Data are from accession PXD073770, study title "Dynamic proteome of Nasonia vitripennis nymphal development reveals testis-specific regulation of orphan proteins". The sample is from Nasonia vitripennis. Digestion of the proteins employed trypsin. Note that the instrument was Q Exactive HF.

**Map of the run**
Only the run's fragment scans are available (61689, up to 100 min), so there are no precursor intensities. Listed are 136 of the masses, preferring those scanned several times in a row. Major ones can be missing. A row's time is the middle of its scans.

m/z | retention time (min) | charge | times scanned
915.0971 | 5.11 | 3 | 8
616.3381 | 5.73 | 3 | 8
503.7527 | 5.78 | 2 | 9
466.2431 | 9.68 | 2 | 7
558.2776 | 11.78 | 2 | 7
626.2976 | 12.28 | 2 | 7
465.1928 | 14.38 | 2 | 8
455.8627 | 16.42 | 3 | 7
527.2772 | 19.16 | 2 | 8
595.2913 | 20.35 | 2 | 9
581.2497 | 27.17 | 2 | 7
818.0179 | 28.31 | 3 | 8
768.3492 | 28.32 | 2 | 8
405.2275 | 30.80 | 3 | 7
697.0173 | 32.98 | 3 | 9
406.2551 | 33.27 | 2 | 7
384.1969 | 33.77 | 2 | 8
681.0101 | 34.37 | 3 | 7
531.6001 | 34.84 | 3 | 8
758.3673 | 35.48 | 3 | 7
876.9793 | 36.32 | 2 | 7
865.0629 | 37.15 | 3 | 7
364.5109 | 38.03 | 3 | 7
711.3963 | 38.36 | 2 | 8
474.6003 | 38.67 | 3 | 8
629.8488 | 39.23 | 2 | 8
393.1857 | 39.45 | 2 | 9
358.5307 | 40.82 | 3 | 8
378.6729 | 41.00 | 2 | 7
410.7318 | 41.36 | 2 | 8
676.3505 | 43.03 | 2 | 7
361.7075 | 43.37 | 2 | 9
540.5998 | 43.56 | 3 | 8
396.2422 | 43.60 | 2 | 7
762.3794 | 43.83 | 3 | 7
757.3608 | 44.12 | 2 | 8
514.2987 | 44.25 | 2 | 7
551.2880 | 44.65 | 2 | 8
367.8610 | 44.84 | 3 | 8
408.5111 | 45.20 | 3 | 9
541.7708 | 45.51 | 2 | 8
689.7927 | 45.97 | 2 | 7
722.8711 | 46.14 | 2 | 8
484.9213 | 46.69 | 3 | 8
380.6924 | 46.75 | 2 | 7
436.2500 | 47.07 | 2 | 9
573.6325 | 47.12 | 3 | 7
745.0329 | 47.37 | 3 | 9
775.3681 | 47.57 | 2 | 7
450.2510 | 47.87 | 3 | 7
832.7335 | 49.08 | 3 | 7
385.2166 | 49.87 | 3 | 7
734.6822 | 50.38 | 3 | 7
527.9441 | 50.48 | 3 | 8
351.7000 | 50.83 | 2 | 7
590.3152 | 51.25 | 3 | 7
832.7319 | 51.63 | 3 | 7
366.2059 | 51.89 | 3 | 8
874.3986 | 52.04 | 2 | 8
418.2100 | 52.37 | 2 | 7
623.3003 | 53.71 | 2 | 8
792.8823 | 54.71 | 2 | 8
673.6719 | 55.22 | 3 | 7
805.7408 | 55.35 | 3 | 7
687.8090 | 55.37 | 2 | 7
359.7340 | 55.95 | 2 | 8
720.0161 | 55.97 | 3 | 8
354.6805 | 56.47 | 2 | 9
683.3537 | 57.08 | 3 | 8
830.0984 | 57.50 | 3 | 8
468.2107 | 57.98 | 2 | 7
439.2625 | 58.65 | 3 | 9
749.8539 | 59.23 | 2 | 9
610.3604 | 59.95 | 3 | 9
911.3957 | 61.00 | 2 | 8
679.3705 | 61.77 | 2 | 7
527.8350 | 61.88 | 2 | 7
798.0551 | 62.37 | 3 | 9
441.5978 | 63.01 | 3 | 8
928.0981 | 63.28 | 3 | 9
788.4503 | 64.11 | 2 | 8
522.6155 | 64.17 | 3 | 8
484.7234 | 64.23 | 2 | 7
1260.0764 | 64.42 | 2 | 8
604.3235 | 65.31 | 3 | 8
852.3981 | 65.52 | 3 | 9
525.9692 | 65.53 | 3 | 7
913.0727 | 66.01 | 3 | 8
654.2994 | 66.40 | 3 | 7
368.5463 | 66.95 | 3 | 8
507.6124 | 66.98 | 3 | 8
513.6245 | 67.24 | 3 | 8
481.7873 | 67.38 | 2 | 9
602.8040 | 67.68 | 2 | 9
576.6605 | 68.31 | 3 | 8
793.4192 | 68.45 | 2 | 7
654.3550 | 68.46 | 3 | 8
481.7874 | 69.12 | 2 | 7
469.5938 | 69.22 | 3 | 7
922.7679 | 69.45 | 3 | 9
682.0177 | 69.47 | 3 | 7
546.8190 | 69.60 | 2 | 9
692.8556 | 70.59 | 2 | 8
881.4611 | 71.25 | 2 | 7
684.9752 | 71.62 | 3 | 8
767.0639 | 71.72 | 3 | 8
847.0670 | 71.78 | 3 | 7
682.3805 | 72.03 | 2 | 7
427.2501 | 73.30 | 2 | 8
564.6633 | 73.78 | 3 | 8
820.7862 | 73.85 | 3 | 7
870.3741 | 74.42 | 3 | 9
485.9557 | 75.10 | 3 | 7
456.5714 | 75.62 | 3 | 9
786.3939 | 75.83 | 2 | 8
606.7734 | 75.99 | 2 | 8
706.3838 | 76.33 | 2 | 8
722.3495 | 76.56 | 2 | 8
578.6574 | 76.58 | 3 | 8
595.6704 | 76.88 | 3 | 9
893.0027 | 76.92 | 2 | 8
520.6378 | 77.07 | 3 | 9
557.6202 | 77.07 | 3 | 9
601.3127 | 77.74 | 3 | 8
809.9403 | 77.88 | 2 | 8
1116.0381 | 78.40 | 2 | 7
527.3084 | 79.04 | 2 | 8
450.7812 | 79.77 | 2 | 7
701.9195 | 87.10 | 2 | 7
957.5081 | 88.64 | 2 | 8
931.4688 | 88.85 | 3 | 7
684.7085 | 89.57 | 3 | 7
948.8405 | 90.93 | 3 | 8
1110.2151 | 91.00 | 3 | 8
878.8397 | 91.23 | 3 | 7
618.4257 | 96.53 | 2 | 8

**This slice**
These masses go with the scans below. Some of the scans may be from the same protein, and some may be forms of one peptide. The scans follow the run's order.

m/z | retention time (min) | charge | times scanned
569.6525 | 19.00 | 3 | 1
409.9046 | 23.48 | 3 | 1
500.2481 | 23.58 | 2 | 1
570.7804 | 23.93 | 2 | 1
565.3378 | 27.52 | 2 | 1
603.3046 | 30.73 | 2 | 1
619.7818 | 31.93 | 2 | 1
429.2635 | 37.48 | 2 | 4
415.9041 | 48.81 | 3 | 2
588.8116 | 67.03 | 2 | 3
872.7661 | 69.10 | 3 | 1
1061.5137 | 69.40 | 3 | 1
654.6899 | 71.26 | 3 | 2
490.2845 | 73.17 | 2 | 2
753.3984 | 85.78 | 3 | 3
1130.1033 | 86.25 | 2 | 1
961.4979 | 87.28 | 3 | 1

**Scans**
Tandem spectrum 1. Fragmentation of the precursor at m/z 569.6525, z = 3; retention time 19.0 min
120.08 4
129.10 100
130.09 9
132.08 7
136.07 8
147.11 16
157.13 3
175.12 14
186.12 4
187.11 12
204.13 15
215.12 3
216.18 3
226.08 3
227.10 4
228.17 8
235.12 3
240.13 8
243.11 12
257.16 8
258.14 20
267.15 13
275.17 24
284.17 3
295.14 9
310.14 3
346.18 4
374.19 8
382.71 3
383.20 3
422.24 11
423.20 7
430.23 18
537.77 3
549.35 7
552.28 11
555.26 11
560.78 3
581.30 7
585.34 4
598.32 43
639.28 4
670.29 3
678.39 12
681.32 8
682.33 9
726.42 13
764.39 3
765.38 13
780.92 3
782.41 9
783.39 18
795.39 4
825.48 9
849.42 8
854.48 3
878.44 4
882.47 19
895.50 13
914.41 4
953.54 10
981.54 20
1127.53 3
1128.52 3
Fragment annotation: 147.11 is y1 +K | 204.13 is y2 +G | 430.23 is y4 +PE | 598.32 is y6 +PA | 726.42 is y7 +K | 825.48 is y8 +V | 581.30 is b5 | 783.39 is b7 +TT | 882.47 is b8 +V | 981.54 is b9 +V | 780.92 is b15(2+) | 129.10 is y1-H2O | 130.09 is y1-NH3 | 186.12 is y2-H2O | 187.11 is y2-NH3 | 765.38 is b7-H2O | 383.20 is b7-H2O(2+) | 854.48 is a8 | 953.54 is a9
Candidates:
1) RPTPETTVVKPAPEGK: 99%
From: Uncharacterized protein (A0A7M7IZJ9)
Likely co-fragmented peptide: DVKPHNVMIDHENR, 3+, precursor 568.61. Ions: 175.12 is y1 | 555.26 is y4 | 670.29 is y5 | 914.41 is y7 | 1127.53 is y9

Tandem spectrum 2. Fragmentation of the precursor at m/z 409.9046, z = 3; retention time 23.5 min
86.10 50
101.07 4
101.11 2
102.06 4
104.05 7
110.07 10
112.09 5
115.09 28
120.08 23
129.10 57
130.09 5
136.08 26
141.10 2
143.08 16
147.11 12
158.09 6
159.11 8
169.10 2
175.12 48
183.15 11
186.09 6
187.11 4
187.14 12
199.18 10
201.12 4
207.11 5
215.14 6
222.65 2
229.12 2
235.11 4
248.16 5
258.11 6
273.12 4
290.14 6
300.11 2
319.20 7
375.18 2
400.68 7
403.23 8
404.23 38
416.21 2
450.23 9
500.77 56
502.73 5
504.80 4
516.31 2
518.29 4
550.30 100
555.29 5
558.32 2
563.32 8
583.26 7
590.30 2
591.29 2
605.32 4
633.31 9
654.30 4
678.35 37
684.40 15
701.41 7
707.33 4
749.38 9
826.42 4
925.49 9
Fragment annotation: 175.12 is y1 +R | 290.14 is y2 +D | 403.23 is y3 +L | 516.31 is y4 +I | 684.40 is y6 +PA | 500.77 is y8(2+) +C(+57.02)R | 550.30 is y9(2+) +V | 158.09 is y1-NH3 | 273.12 is y2-NH3 | 518.29 is b9-H2O(2+) | 101.11 is a1 | 404.23 is precursor-NH3(3+) | 141.10 is int PA-CO | 169.10 is int PA | 201.12 is int LD-CO | 229.12 is int LD | 416.21 is int VC(+57.02)R | 86.10 is imm L/I | 112.09 is imm R-NH3
Candidates:
1) KVC(+57.02)RPAILDR: 99%
From: Nucleoside phosphorylase domain-containing protein (100123316, A0A7M7ITM4)
Likely co-fragmented peptide: AADLMATK, 2+, precursor 410.71. Ions: 143.08 is b2 | 147.11 is y1 | 248.16 is y2 | 258.11 is b3 | 319.20 is y3 | 563.32 is y5 | 678.35 is y6 | 749.38 is y7

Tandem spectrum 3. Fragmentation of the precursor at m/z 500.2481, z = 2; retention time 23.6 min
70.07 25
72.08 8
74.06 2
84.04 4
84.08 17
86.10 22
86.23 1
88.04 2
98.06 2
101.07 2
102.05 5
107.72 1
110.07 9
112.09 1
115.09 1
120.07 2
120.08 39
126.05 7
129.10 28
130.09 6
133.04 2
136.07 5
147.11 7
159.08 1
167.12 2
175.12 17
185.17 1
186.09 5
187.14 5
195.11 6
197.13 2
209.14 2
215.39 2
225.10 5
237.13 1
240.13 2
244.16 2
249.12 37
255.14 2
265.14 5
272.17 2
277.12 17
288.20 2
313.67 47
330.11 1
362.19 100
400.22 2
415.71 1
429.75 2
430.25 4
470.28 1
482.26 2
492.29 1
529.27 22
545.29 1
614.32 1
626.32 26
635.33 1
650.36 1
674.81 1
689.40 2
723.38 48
Fragment annotation: 175.12 is y1 +R | 529.27 is y4 +PQE | 265.14 is y4(2+) | 626.32 is y5 +P | 313.67 is y5(2+) | 723.38 is y6 +P | 362.19 is y6(2+) | 277.12 is b2 +FE | 249.12 is a2 | 167.12 is int PP-CO | 195.11 is int PP | 70.07 is imm P | 84.04 is imm E-H2O | 101.07 is imm Q | 102.05 is imm E | 112.09 is imm R-NH3 | 120.08 is imm F
Candidates:
1) FEPPPQER: 90%
From: Splicing factor, arginine/serine-rich 15 (A0A7M7ITK1)

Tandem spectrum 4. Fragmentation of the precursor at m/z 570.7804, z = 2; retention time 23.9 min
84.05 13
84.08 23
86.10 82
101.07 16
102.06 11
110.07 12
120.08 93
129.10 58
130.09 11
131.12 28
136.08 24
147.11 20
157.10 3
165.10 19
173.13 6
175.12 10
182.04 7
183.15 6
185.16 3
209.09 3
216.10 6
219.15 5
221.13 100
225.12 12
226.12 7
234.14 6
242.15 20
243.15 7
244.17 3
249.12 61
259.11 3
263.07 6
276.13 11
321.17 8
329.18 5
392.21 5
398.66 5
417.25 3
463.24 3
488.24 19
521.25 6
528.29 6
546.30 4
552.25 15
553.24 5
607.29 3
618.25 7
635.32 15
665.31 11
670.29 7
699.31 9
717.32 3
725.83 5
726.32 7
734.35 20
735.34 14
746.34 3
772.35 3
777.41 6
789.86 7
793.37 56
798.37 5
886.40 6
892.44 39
Fragment annotation: 147.11 is y1 +K | 234.14 is y2 +S | 321.17 is y3 +S | 392.21 is y4 +A | 463.24 is y5 +A | 665.31 is y7 +SD | 793.37 is y9 +GA | 892.44 is y10 +V | 249.12 is b2 +TF | 129.10 is y1-H2O | 130.09 is y1-NH3 | 221.13 is a2 | 157.10 is int VG | 216.10 is int GAS | 84.08 is imm K-NH3 | 120.08 is imm F
Candidates:
1) TFVGASDAASSK: 99%
From: NF-kappa-B-repressing factor (100115573, A0A7M7G1N9)

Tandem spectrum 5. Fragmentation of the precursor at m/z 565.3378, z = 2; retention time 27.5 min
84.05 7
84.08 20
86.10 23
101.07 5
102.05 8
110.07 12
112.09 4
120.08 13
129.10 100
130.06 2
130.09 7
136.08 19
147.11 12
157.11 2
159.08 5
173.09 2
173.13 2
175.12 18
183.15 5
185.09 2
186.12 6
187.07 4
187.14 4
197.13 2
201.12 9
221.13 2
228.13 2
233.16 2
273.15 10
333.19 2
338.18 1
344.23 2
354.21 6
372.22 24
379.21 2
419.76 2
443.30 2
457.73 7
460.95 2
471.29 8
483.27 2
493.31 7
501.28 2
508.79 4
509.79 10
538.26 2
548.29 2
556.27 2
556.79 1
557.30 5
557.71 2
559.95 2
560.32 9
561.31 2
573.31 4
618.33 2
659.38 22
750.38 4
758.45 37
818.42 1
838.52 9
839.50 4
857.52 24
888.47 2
Fragment annotation: 175.12 is y1 +R | 333.19 is y3 +TG | 560.32 is y5 +NL | 659.38 is y6 +V | 758.45 is y7 +V | 857.52 is y8 +V | 493.31 is y9(2+) +K | 273.15 is b3 +SGK | 372.22 is b4 +V | 471.29 is b5 +V | 157.11 is y1-H2O | 839.50 is y8-H2O | 354.21 is b4-H2O | 344.23 is a4 | 443.30 is a5 | 84.08 is imm K-NH3 | 86.10 is imm L/I | 112.09 is imm R-NH3
Candidates:
1) SGKVVVNLTGR: 99%
From: 40S ribosomal protein S15a (100113931, A0A7M7G8K0)

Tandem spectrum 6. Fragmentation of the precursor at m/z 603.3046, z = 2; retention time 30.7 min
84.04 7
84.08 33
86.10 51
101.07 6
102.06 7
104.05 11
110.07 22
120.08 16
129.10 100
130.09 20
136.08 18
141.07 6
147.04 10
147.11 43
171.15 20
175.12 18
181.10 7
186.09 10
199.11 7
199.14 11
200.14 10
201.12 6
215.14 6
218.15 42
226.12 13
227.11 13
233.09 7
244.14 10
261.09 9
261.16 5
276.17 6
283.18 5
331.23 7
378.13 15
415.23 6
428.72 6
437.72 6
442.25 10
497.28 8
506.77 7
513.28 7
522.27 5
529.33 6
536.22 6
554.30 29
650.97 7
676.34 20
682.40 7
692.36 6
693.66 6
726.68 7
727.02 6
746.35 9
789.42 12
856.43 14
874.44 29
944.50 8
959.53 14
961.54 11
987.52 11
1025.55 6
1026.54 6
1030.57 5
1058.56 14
Fragment annotation: 147.11 is y1 +K | 261.16 is y2 +N | 944.50 is y9 | 261.09 is b2 +ME | 129.10 is y1-H2O | 130.09 is y1-NH3 | 233.09 is a2 | 84.04 is imm E-H2O | 84.08 is imm K-NH3 | 86.10 is imm L/I | 102.06 is imm E | 104.05 is imm M
Candidates:
1) METANIVNANK at M+1: 30%
2) RSEEC(+57.02)NVLAK: 20%
More than one sequence is compatible with the scan.
From: Splicing factor, arginine/serine-rich 15 (A0A7M7ITK1), if the peptide is right

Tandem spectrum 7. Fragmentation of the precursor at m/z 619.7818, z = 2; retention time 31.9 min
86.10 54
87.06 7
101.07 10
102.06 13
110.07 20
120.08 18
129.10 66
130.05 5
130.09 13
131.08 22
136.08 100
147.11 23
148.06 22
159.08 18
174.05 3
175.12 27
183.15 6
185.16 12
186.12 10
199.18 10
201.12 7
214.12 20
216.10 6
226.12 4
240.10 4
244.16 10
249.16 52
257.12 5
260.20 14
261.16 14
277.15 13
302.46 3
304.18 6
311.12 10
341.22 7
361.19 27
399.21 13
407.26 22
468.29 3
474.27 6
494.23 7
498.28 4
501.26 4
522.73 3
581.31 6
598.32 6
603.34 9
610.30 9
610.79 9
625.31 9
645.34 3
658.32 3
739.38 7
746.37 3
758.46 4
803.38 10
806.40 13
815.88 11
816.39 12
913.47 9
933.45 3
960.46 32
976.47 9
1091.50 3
Fragment annotation: 148.06 is y1 +E | 311.12 is y2 +Y | 341.22 is b3 +LVQ | 598.32 is b5 +QE | 1091.50 is b9 | 130.05 is y1-H2O | 185.16 is a2 | 86.10 is imm L/I | 87.06 is imm N | 101.07 is imm Q | 102.06 is imm E | 136.08 is imm Y
Candidates:
1) LVQQESENYE: 90%
From: Nucleoside phosphorylase domain-containing protein (100123316, A0A7M7ITM4)

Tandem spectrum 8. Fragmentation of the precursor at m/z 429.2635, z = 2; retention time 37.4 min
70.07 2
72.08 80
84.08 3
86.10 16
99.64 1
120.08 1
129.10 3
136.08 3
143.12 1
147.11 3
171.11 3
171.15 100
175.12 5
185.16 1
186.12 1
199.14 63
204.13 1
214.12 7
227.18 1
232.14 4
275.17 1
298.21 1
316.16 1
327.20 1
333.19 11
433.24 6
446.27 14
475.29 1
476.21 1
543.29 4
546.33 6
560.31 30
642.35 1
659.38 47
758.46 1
Relative to scan 5, this peptide measures about 272.15 Da lighter. Recurring here: that scan's y1, y3, y5, y6 and y7. Moved by the same mass: scan 5's b5 to 199.14 (b2 here).
Fragment annotation: 175.12 is y1 +R | 232.14 is y2 +G | 333.19 is y3 +T | 446.27 is y4 +L | 560.31 is y5 +N | 659.38 is y6 +V | 758.46 is y7 +V | 199.14 is b2 +VV | 298.21 is b3 +V | 316.16 is y3-NH3 | 543.29 is y5-NH3 | 642.35 is y6-NH3 | 171.15 is a2 | 186.12 is int VN-CO | 214.12 is int VN | 327.20 is int VNL | 72.08 is imm V | 86.10 is imm L/I
Candidates:
1) VVVNLTGR: 99%
From: 40S ribosomal protein S15a (100113931, A0A7M7G8K0)

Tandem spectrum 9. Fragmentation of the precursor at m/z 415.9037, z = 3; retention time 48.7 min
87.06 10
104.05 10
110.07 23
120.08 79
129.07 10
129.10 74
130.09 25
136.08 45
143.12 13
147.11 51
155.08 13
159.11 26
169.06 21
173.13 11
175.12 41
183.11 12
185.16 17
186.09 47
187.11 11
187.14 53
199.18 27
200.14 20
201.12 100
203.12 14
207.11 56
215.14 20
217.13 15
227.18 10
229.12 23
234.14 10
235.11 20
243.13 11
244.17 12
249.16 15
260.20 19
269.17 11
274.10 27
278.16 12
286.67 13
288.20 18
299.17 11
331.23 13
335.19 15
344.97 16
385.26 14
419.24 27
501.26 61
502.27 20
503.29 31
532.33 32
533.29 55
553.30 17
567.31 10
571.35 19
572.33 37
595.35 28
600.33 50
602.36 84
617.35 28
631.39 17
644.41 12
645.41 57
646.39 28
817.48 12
Fragment annotation: 147.11 is y1 +K | 260.20 is y2 +L | 331.23 is y3 +A | 533.29 is y5 +SD | 646.39 is y6 +L | 501.26 is b4 | 600.33 is b5 +V | 129.10 is y1-H2O | 130.09 is y1-NH3 | 120.08 is b2-NH3(2+) | 572.33 is a5 | 274.10 is int SDA | 87.06 is imm N | 104.05 is imm M
Candidates:
1) VRMNVLSDALK: 99%
From: 40S ribosomal protein S15a (100113931, A0A7M7G8K0)

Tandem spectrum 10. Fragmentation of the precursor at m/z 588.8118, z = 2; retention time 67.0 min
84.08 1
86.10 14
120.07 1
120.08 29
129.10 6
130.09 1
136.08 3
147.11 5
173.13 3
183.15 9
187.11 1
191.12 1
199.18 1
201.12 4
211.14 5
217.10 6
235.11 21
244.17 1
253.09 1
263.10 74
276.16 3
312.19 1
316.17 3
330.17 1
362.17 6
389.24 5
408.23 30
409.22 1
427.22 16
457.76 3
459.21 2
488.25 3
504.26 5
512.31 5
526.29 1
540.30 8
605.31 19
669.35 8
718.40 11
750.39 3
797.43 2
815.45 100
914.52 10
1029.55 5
Fragment annotation: 147.11 is y1 +K | 276.16 is y2 +E | 389.24 is y3 +I | 504.26 is y4 +D | 605.31 is y5 +T | 718.40 is y6 +I | 815.45 is y7 +P | 408.23 is y7(2+) | 914.52 is y8 +V | 457.76 is y8(2+) | 1029.55 is y9 +D | 263.10 is b2 +FD | 362.17 is b3 +V | 129.10 is y1-H2O | 130.09 is y1-NH3 | 797.43 is y7-H2O | 235.11 is a2 | 183.15 is int PI-CO | 211.14 is int PI | 312.19 is int PIT | 330.17 is int ITD | 427.22 is int PITD | 459.21 is int TDIE | 540.30 is int PITDI | 669.35 is int PITDIE | 84.08 is imm K-NH3 | 86.10 is imm L/I | 120.08 is imm F
Candidates:
1) FDVPITDIEK: 99%
From: 40S ribosomal protein S15a (100113931, A0A7M7G8K0)

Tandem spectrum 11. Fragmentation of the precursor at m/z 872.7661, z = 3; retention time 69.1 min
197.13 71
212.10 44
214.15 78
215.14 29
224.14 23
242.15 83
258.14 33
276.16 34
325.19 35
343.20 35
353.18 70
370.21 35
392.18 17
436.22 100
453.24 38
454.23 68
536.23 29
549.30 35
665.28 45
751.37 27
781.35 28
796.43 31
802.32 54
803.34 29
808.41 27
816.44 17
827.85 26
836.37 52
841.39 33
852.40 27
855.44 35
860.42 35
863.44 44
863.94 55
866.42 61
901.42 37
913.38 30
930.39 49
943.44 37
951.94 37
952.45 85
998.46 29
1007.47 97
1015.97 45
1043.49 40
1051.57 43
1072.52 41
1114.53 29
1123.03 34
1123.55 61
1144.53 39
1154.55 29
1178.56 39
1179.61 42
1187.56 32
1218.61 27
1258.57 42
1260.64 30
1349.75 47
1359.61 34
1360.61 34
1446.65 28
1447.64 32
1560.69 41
Fragment annotation: 276.16 is y2 +EK | 536.23 is y4 +ME | 665.28 is y5 +E | 930.39 is y7 +QH | 1043.49 is y8 +I | 1144.53 is y9 +T | 1258.57 is y10 +N | 1359.61 is y11 +T | 1446.65 is y12 +S | 1560.69 is y13 +N | 901.42 is y15(2+) +LQ | 951.94 is y16(2+) +T | 1015.97 is y17(2+) +Q | 1072.52 is y18(2+) +L | 1123.03 is y19(2+) +T | 242.15 is b2 +QL | 370.21 is b3 +Q | 258.14 is y2-H2O | 913.38 is y7-NH3 | 836.37 is y14-NH3(2+) | 943.44 is y16-NH3(2+) | 1007.47 is y17-NH3(2+) | 1114.53 is y19-NH3(2+) | 1178.56 is y20-NH3(2+) | 224.14 is b2-H2O | 353.18 is b3-NH3 | 453.24 is b4-H2O | 454.23 is b4-NH3 | 796.43 is b7-NH3 | 214.15 is a2 | 866.42 is precursor-NH3(3+) | 197.13 is int TL-H2O | 215.14 is int TL | 325.19 is int LQT-H2O | 343.20 is int LQT | 952.45 is y16(2+)+i | 1360.61 is y11+i | 1447.64 is y12+i
Candidates:
1) QLQTLQTLQNSTNTIQHEMEEK at M+2: 99%
From: Splicing factor, arginine/serine-rich 15 (A0A7M7ITK1)

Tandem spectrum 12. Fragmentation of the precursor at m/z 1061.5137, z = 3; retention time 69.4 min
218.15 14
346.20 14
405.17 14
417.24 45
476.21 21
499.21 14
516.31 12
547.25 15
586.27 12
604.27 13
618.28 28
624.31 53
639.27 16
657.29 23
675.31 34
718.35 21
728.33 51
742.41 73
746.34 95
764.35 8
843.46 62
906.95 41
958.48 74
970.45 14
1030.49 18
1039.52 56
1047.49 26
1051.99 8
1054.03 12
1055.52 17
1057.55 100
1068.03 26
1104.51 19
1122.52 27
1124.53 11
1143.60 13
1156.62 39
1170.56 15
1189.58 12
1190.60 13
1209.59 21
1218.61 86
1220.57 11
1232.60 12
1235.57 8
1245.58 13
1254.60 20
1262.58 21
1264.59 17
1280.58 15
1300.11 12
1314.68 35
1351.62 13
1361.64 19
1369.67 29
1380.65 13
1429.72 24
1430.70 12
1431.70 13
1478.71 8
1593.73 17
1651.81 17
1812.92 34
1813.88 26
Fragment annotation: -
Candidates: no confident match

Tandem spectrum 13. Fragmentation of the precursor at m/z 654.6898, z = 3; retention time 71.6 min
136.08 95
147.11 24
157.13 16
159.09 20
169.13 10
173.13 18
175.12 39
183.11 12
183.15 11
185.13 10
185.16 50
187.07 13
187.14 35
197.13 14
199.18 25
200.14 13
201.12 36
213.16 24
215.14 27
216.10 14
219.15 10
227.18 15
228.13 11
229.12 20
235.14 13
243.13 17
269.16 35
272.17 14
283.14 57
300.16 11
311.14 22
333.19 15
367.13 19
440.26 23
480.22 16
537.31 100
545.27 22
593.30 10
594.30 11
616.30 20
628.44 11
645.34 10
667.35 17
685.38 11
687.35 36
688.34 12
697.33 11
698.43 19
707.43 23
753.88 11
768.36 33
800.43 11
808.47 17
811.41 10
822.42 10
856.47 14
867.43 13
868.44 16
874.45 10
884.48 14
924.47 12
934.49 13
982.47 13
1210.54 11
Fragment annotation: -
Candidates: no confident match

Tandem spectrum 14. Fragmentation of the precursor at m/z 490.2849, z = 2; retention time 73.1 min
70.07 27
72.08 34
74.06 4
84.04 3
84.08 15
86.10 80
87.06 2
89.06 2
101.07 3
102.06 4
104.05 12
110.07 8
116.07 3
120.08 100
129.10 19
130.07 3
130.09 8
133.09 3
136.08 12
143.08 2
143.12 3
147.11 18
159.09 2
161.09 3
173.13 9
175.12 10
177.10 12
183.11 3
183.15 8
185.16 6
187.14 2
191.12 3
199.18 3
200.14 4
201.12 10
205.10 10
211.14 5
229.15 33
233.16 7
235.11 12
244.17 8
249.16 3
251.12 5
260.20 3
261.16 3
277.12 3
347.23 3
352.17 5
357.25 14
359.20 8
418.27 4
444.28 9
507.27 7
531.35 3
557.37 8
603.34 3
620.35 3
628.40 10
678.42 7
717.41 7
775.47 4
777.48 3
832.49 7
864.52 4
Fragment annotation: 147.11 is y1 +K | 260.20 is y2 +L | 357.25 is y3 +P | 444.28 is y4 +S | 557.37 is y5 +I | 628.40 is y6 +A | 775.47 is y7 +F | 832.49 is y8 +G | 205.10 is b2 +FG | 352.17 is b3 +F | 129.10 is y1-H2O | 130.09 is y1-NH3 | 177.10 is a2 | 173.13 is int IS-CO | 183.11 is int IS-H2O | 183.15 is int PL-CO | 201.12 is int IS | 211.14 is int PL | 70.07 is imm P | 84.08 is imm K-NH3 | 86.10 is imm L/I | 120.08 is imm F
Candidates:
1) FGFAISPLK: 99%
From: Vitellogenin receptor (A0A7M7IWQ8)

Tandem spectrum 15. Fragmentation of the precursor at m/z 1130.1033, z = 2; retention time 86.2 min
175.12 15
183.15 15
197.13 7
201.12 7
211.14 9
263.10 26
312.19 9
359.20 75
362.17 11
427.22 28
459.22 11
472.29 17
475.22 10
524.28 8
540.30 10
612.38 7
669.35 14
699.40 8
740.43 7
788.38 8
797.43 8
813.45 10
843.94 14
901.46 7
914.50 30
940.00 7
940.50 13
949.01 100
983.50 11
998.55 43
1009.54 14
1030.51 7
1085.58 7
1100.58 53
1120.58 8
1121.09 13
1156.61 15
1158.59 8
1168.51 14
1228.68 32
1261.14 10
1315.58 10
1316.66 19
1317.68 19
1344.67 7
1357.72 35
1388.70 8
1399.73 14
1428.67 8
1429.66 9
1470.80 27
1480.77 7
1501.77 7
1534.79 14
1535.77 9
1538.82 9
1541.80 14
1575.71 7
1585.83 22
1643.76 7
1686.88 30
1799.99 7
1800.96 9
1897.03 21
Fragment annotation: 175.12 is y1 +R | 359.20 is y3 +PS | 472.29 is y4 +L | 813.45 is y7 +NNL | 914.50 is y8 +T | 1100.58 is y9 +W | 1228.68 is y10 +K | 1357.72 is y11 +E | 1470.80 is y12 +I | 1585.83 is y13 +D | 1686.88 is y14 +T | 843.94 is y14(2+) | 1897.03 is y16 +PI | 949.01 is y16(2+) | 998.55 is y17(2+) +V | 263.10 is b2 +FD | 362.17 is b3 +V | 459.22 is b4 +P | 788.38 is b7 +ITD | 901.46 is b8 +I | 1030.51 is b9 +E | 1158.59 is b10 +K | 1344.67 is b11 +W | 940.00 is y16-H2O(2+) | 940.50 is y16-NH3(2+) | 1120.58 is precursor-H2O(2+) | 1121.09 is precursor-NH3(2+) | 183.15 is int PI-CO | 197.13 is int VP | 211.14 is int PI | 312.19 is int PIT | 427.22 is int PITD | 540.30 is int PITDI | 669.35 is int PITDIE
Candidates:
1) FDVPITDIEKWTNNLLPSR at M+1: 99%
From: 40S ribosomal protein S15a (100113931, A0A7M7G8K0)

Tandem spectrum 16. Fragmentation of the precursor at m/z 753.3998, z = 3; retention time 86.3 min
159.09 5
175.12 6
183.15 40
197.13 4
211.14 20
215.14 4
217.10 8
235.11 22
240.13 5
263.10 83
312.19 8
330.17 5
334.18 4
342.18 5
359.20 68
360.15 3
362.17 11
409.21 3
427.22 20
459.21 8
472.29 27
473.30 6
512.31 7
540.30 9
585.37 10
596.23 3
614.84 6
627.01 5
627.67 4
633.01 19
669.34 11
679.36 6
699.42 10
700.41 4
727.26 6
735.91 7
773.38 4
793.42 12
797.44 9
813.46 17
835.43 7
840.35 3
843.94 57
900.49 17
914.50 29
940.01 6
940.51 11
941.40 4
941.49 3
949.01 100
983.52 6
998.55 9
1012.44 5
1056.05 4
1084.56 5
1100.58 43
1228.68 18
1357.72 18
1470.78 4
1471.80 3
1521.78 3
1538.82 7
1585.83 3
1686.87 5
Against scan 10, the neutral mass is about 1081.57 Da heavier. The peaks in common include that scan's b2 and b3. Moved by the same mass, divided by the ion's charge: that scan's y1 to 1228.68 (y10 here), y2 to 1357.72 (y11 here), y4 to 1585.83 (y13 here), y5 to 1686.87 (y14 here), y7(2+) to 949.01 (y16(2+) here).
Fragment annotation: 175.12 is y1 +R | 359.20 is y3 +PS | 472.29 is y4 +L | 585.37 is y5 +L | 699.42 is y6 +N | 813.46 is y7 +N | 914.50 is y8 +T | 1100.58 is y9 +W | 1228.68 is y10 +K | 614.84 is y10(2+) | 1357.72 is y11 +E | 679.36 is y11(2+) | 735.91 is y12(2+) +I | 1585.83 is y13 +D | 793.42 is y13(2+) | 1686.87 is y14 +T | 843.94 is y14(2+) | 900.49 is y15(2+) +I | 949.01 is y16(2+) +P | 633.01 is y16(3+) | 998.55 is y17(2+) +V | 1056.05 is y18(2+) +D | 263.10 is b2 +FD | 362.17 is b3 +V | 342.18 is y3-NH3 | 835.43 is y14-NH3(2+) | 940.01 is y16-H2O(2+) | 940.51 is y16-NH3(2+) | 941.49 is b16-H2O(2+) | 235.11 is a2 | 334.18 is a3 | 183.15 is int PI-CO | 197.13 is int VP | 211.14 is int PI | 215.14 is int IT | 312.19 is int PIT | 330.17 is int ITD | 427.22 is int PITD | 540.30 is int PITDI | 669.34 is int PITDIE | 159.09 is imm W
Candidates:
1) FDVPITDIEKWTNNLLPSR: 99%
From: 40S ribosomal protein S15a (100113931, A0A7M7G8K0)

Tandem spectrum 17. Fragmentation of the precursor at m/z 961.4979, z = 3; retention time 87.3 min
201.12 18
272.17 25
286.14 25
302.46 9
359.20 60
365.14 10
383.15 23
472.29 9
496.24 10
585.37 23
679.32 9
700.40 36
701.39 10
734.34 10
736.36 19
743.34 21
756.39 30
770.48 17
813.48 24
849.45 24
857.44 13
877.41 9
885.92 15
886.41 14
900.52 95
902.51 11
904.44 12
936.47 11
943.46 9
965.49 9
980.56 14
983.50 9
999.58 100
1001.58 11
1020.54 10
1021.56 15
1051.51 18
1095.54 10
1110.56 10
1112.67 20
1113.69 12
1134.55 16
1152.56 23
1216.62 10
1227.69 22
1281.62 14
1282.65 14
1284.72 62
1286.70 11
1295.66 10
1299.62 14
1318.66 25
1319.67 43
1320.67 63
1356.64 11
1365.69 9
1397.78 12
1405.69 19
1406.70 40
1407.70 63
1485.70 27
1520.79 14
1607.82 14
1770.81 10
Fragment annotation: 272.17 is y2 +PR | 359.20 is y3 +S | 472.29 is y4 +I | 585.37 is y5 +L | 700.40 is y6 +D | 813.48 is y7 +I | 900.52 is y8 +S | 999.58 is y9 +V | 1112.67 is y10 +I | 1227.69 is y11 +D | 1284.72 is y12 +G | 1397.78 is y13 +L | 736.36 is b6 | 849.45 is b7 +L | 936.47 is b8 +S | 1051.51 is b9 +D | 1152.56 is b10 +T | 1299.62 is b11 +F | 1356.64 is b12 +G | 1485.70 is b13 +E | 743.34 is b13(2+) | 1770.81 is b16 +LGD | 885.92 is b16(2+) | 965.49 is y18-NH3(2+) | 1134.55 is b10-H2O | 1281.62 is b11-H2O | 734.34 is b13-H2O(2+) | 201.12 is int LS | 286.14 is int LGD
Candidates:
1) LVHQEELSDTFGELGDIVSIDLISPR: 99%
From: Splicing factor, arginine/serine-rich 15 (A0A7M7ITK1)

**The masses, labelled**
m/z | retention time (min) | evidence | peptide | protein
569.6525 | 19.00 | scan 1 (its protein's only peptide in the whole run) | RPTPETTVVKPAPEGK | Uncharacterized protein (A0A7M7IZJ9) (rests on one peptide)
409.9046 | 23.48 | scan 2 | KVC(+57.02)RPAILDR | Nucleoside phosphorylase domain-containing protein (A0A7M7ITM4)
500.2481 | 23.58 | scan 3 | FEPPPQER | Splicing factor, arginine/serine-rich 15 (A0A7M7ITK1)
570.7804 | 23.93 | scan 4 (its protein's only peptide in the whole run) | TFVGASDAASSK | NF-kappa-B-repressing factor (A0A7M7G1N9) (rests on one peptide)
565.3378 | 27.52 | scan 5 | SGKVVVNLTGR | 40S ribosomal protein S15a (A0A7M7G8K0)
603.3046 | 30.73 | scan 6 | METANIVNANK at M+1 (only a guess) | Splicing factor, arginine/serine-rich 15 (A0A7M7ITK1), if the peptide is right
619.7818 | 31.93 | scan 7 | LVQQESENYE | Nucleoside phosphorylase domain-containing protein (A0A7M7ITM4)
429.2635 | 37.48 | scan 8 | VVVNLTGR | 40S ribosomal protein S15a (A0A7M7G8K0)
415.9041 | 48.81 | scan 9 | VRMNVLSDALK | 40S ribosomal protein S15a (A0A7M7G8K0)
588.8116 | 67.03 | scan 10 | FDVPITDIEK | 40S ribosomal protein S15a (A0A7M7G8K0)
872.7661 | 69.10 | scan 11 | QLQTLQTLQNSTNTIQHEMEEK at M+2 | Splicing factor, arginine/serine-rich 15 (A0A7M7ITK1)
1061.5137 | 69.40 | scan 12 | unknown | -
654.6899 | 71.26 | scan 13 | unknown | -
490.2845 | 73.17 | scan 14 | FGFAISPLK | Vitellogenin receptor (A0A7M7IWQ8)
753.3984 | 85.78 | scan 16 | FDVPITDIEKWTNNLLPSR | 40S ribosomal protein S15a (A0A7M7G8K0)
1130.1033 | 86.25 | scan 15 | FDVPITDIEKWTNNLLPSR at M+1 | 40S ribosomal protein S15a (A0A7M7G8K0)
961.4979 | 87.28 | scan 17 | LVHQEELSDTFGELGDIVSIDLISPR | Splicing factor, arginine/serine-rich 15 (A0A7M7ITK1)

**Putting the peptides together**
- Scans 2 and 7: 2 peptides of Nucleoside phosphorylase domain-containing protein (100123316, A0A7M7ITM4). These scans cover residues 175-184 and 332-341 of its 341 residues.
- Scans 3, 11 and 17: 3 peptides of Splicing factor, arginine/serine-rich 15 (A0A7M7ITK1). These scans cover residues 308-329, 562-587 and 1663-1670 of its 1865 residues. Scan 6 may belong here too.
- Scans 5, 8, 9, 10, 15 and 16: 5 peptides of 40S ribosomal protein S15a (100113931, A0A7M7G8K0). These scans cover residues 2-12, 58-68 and 79-97 of its 130 residues.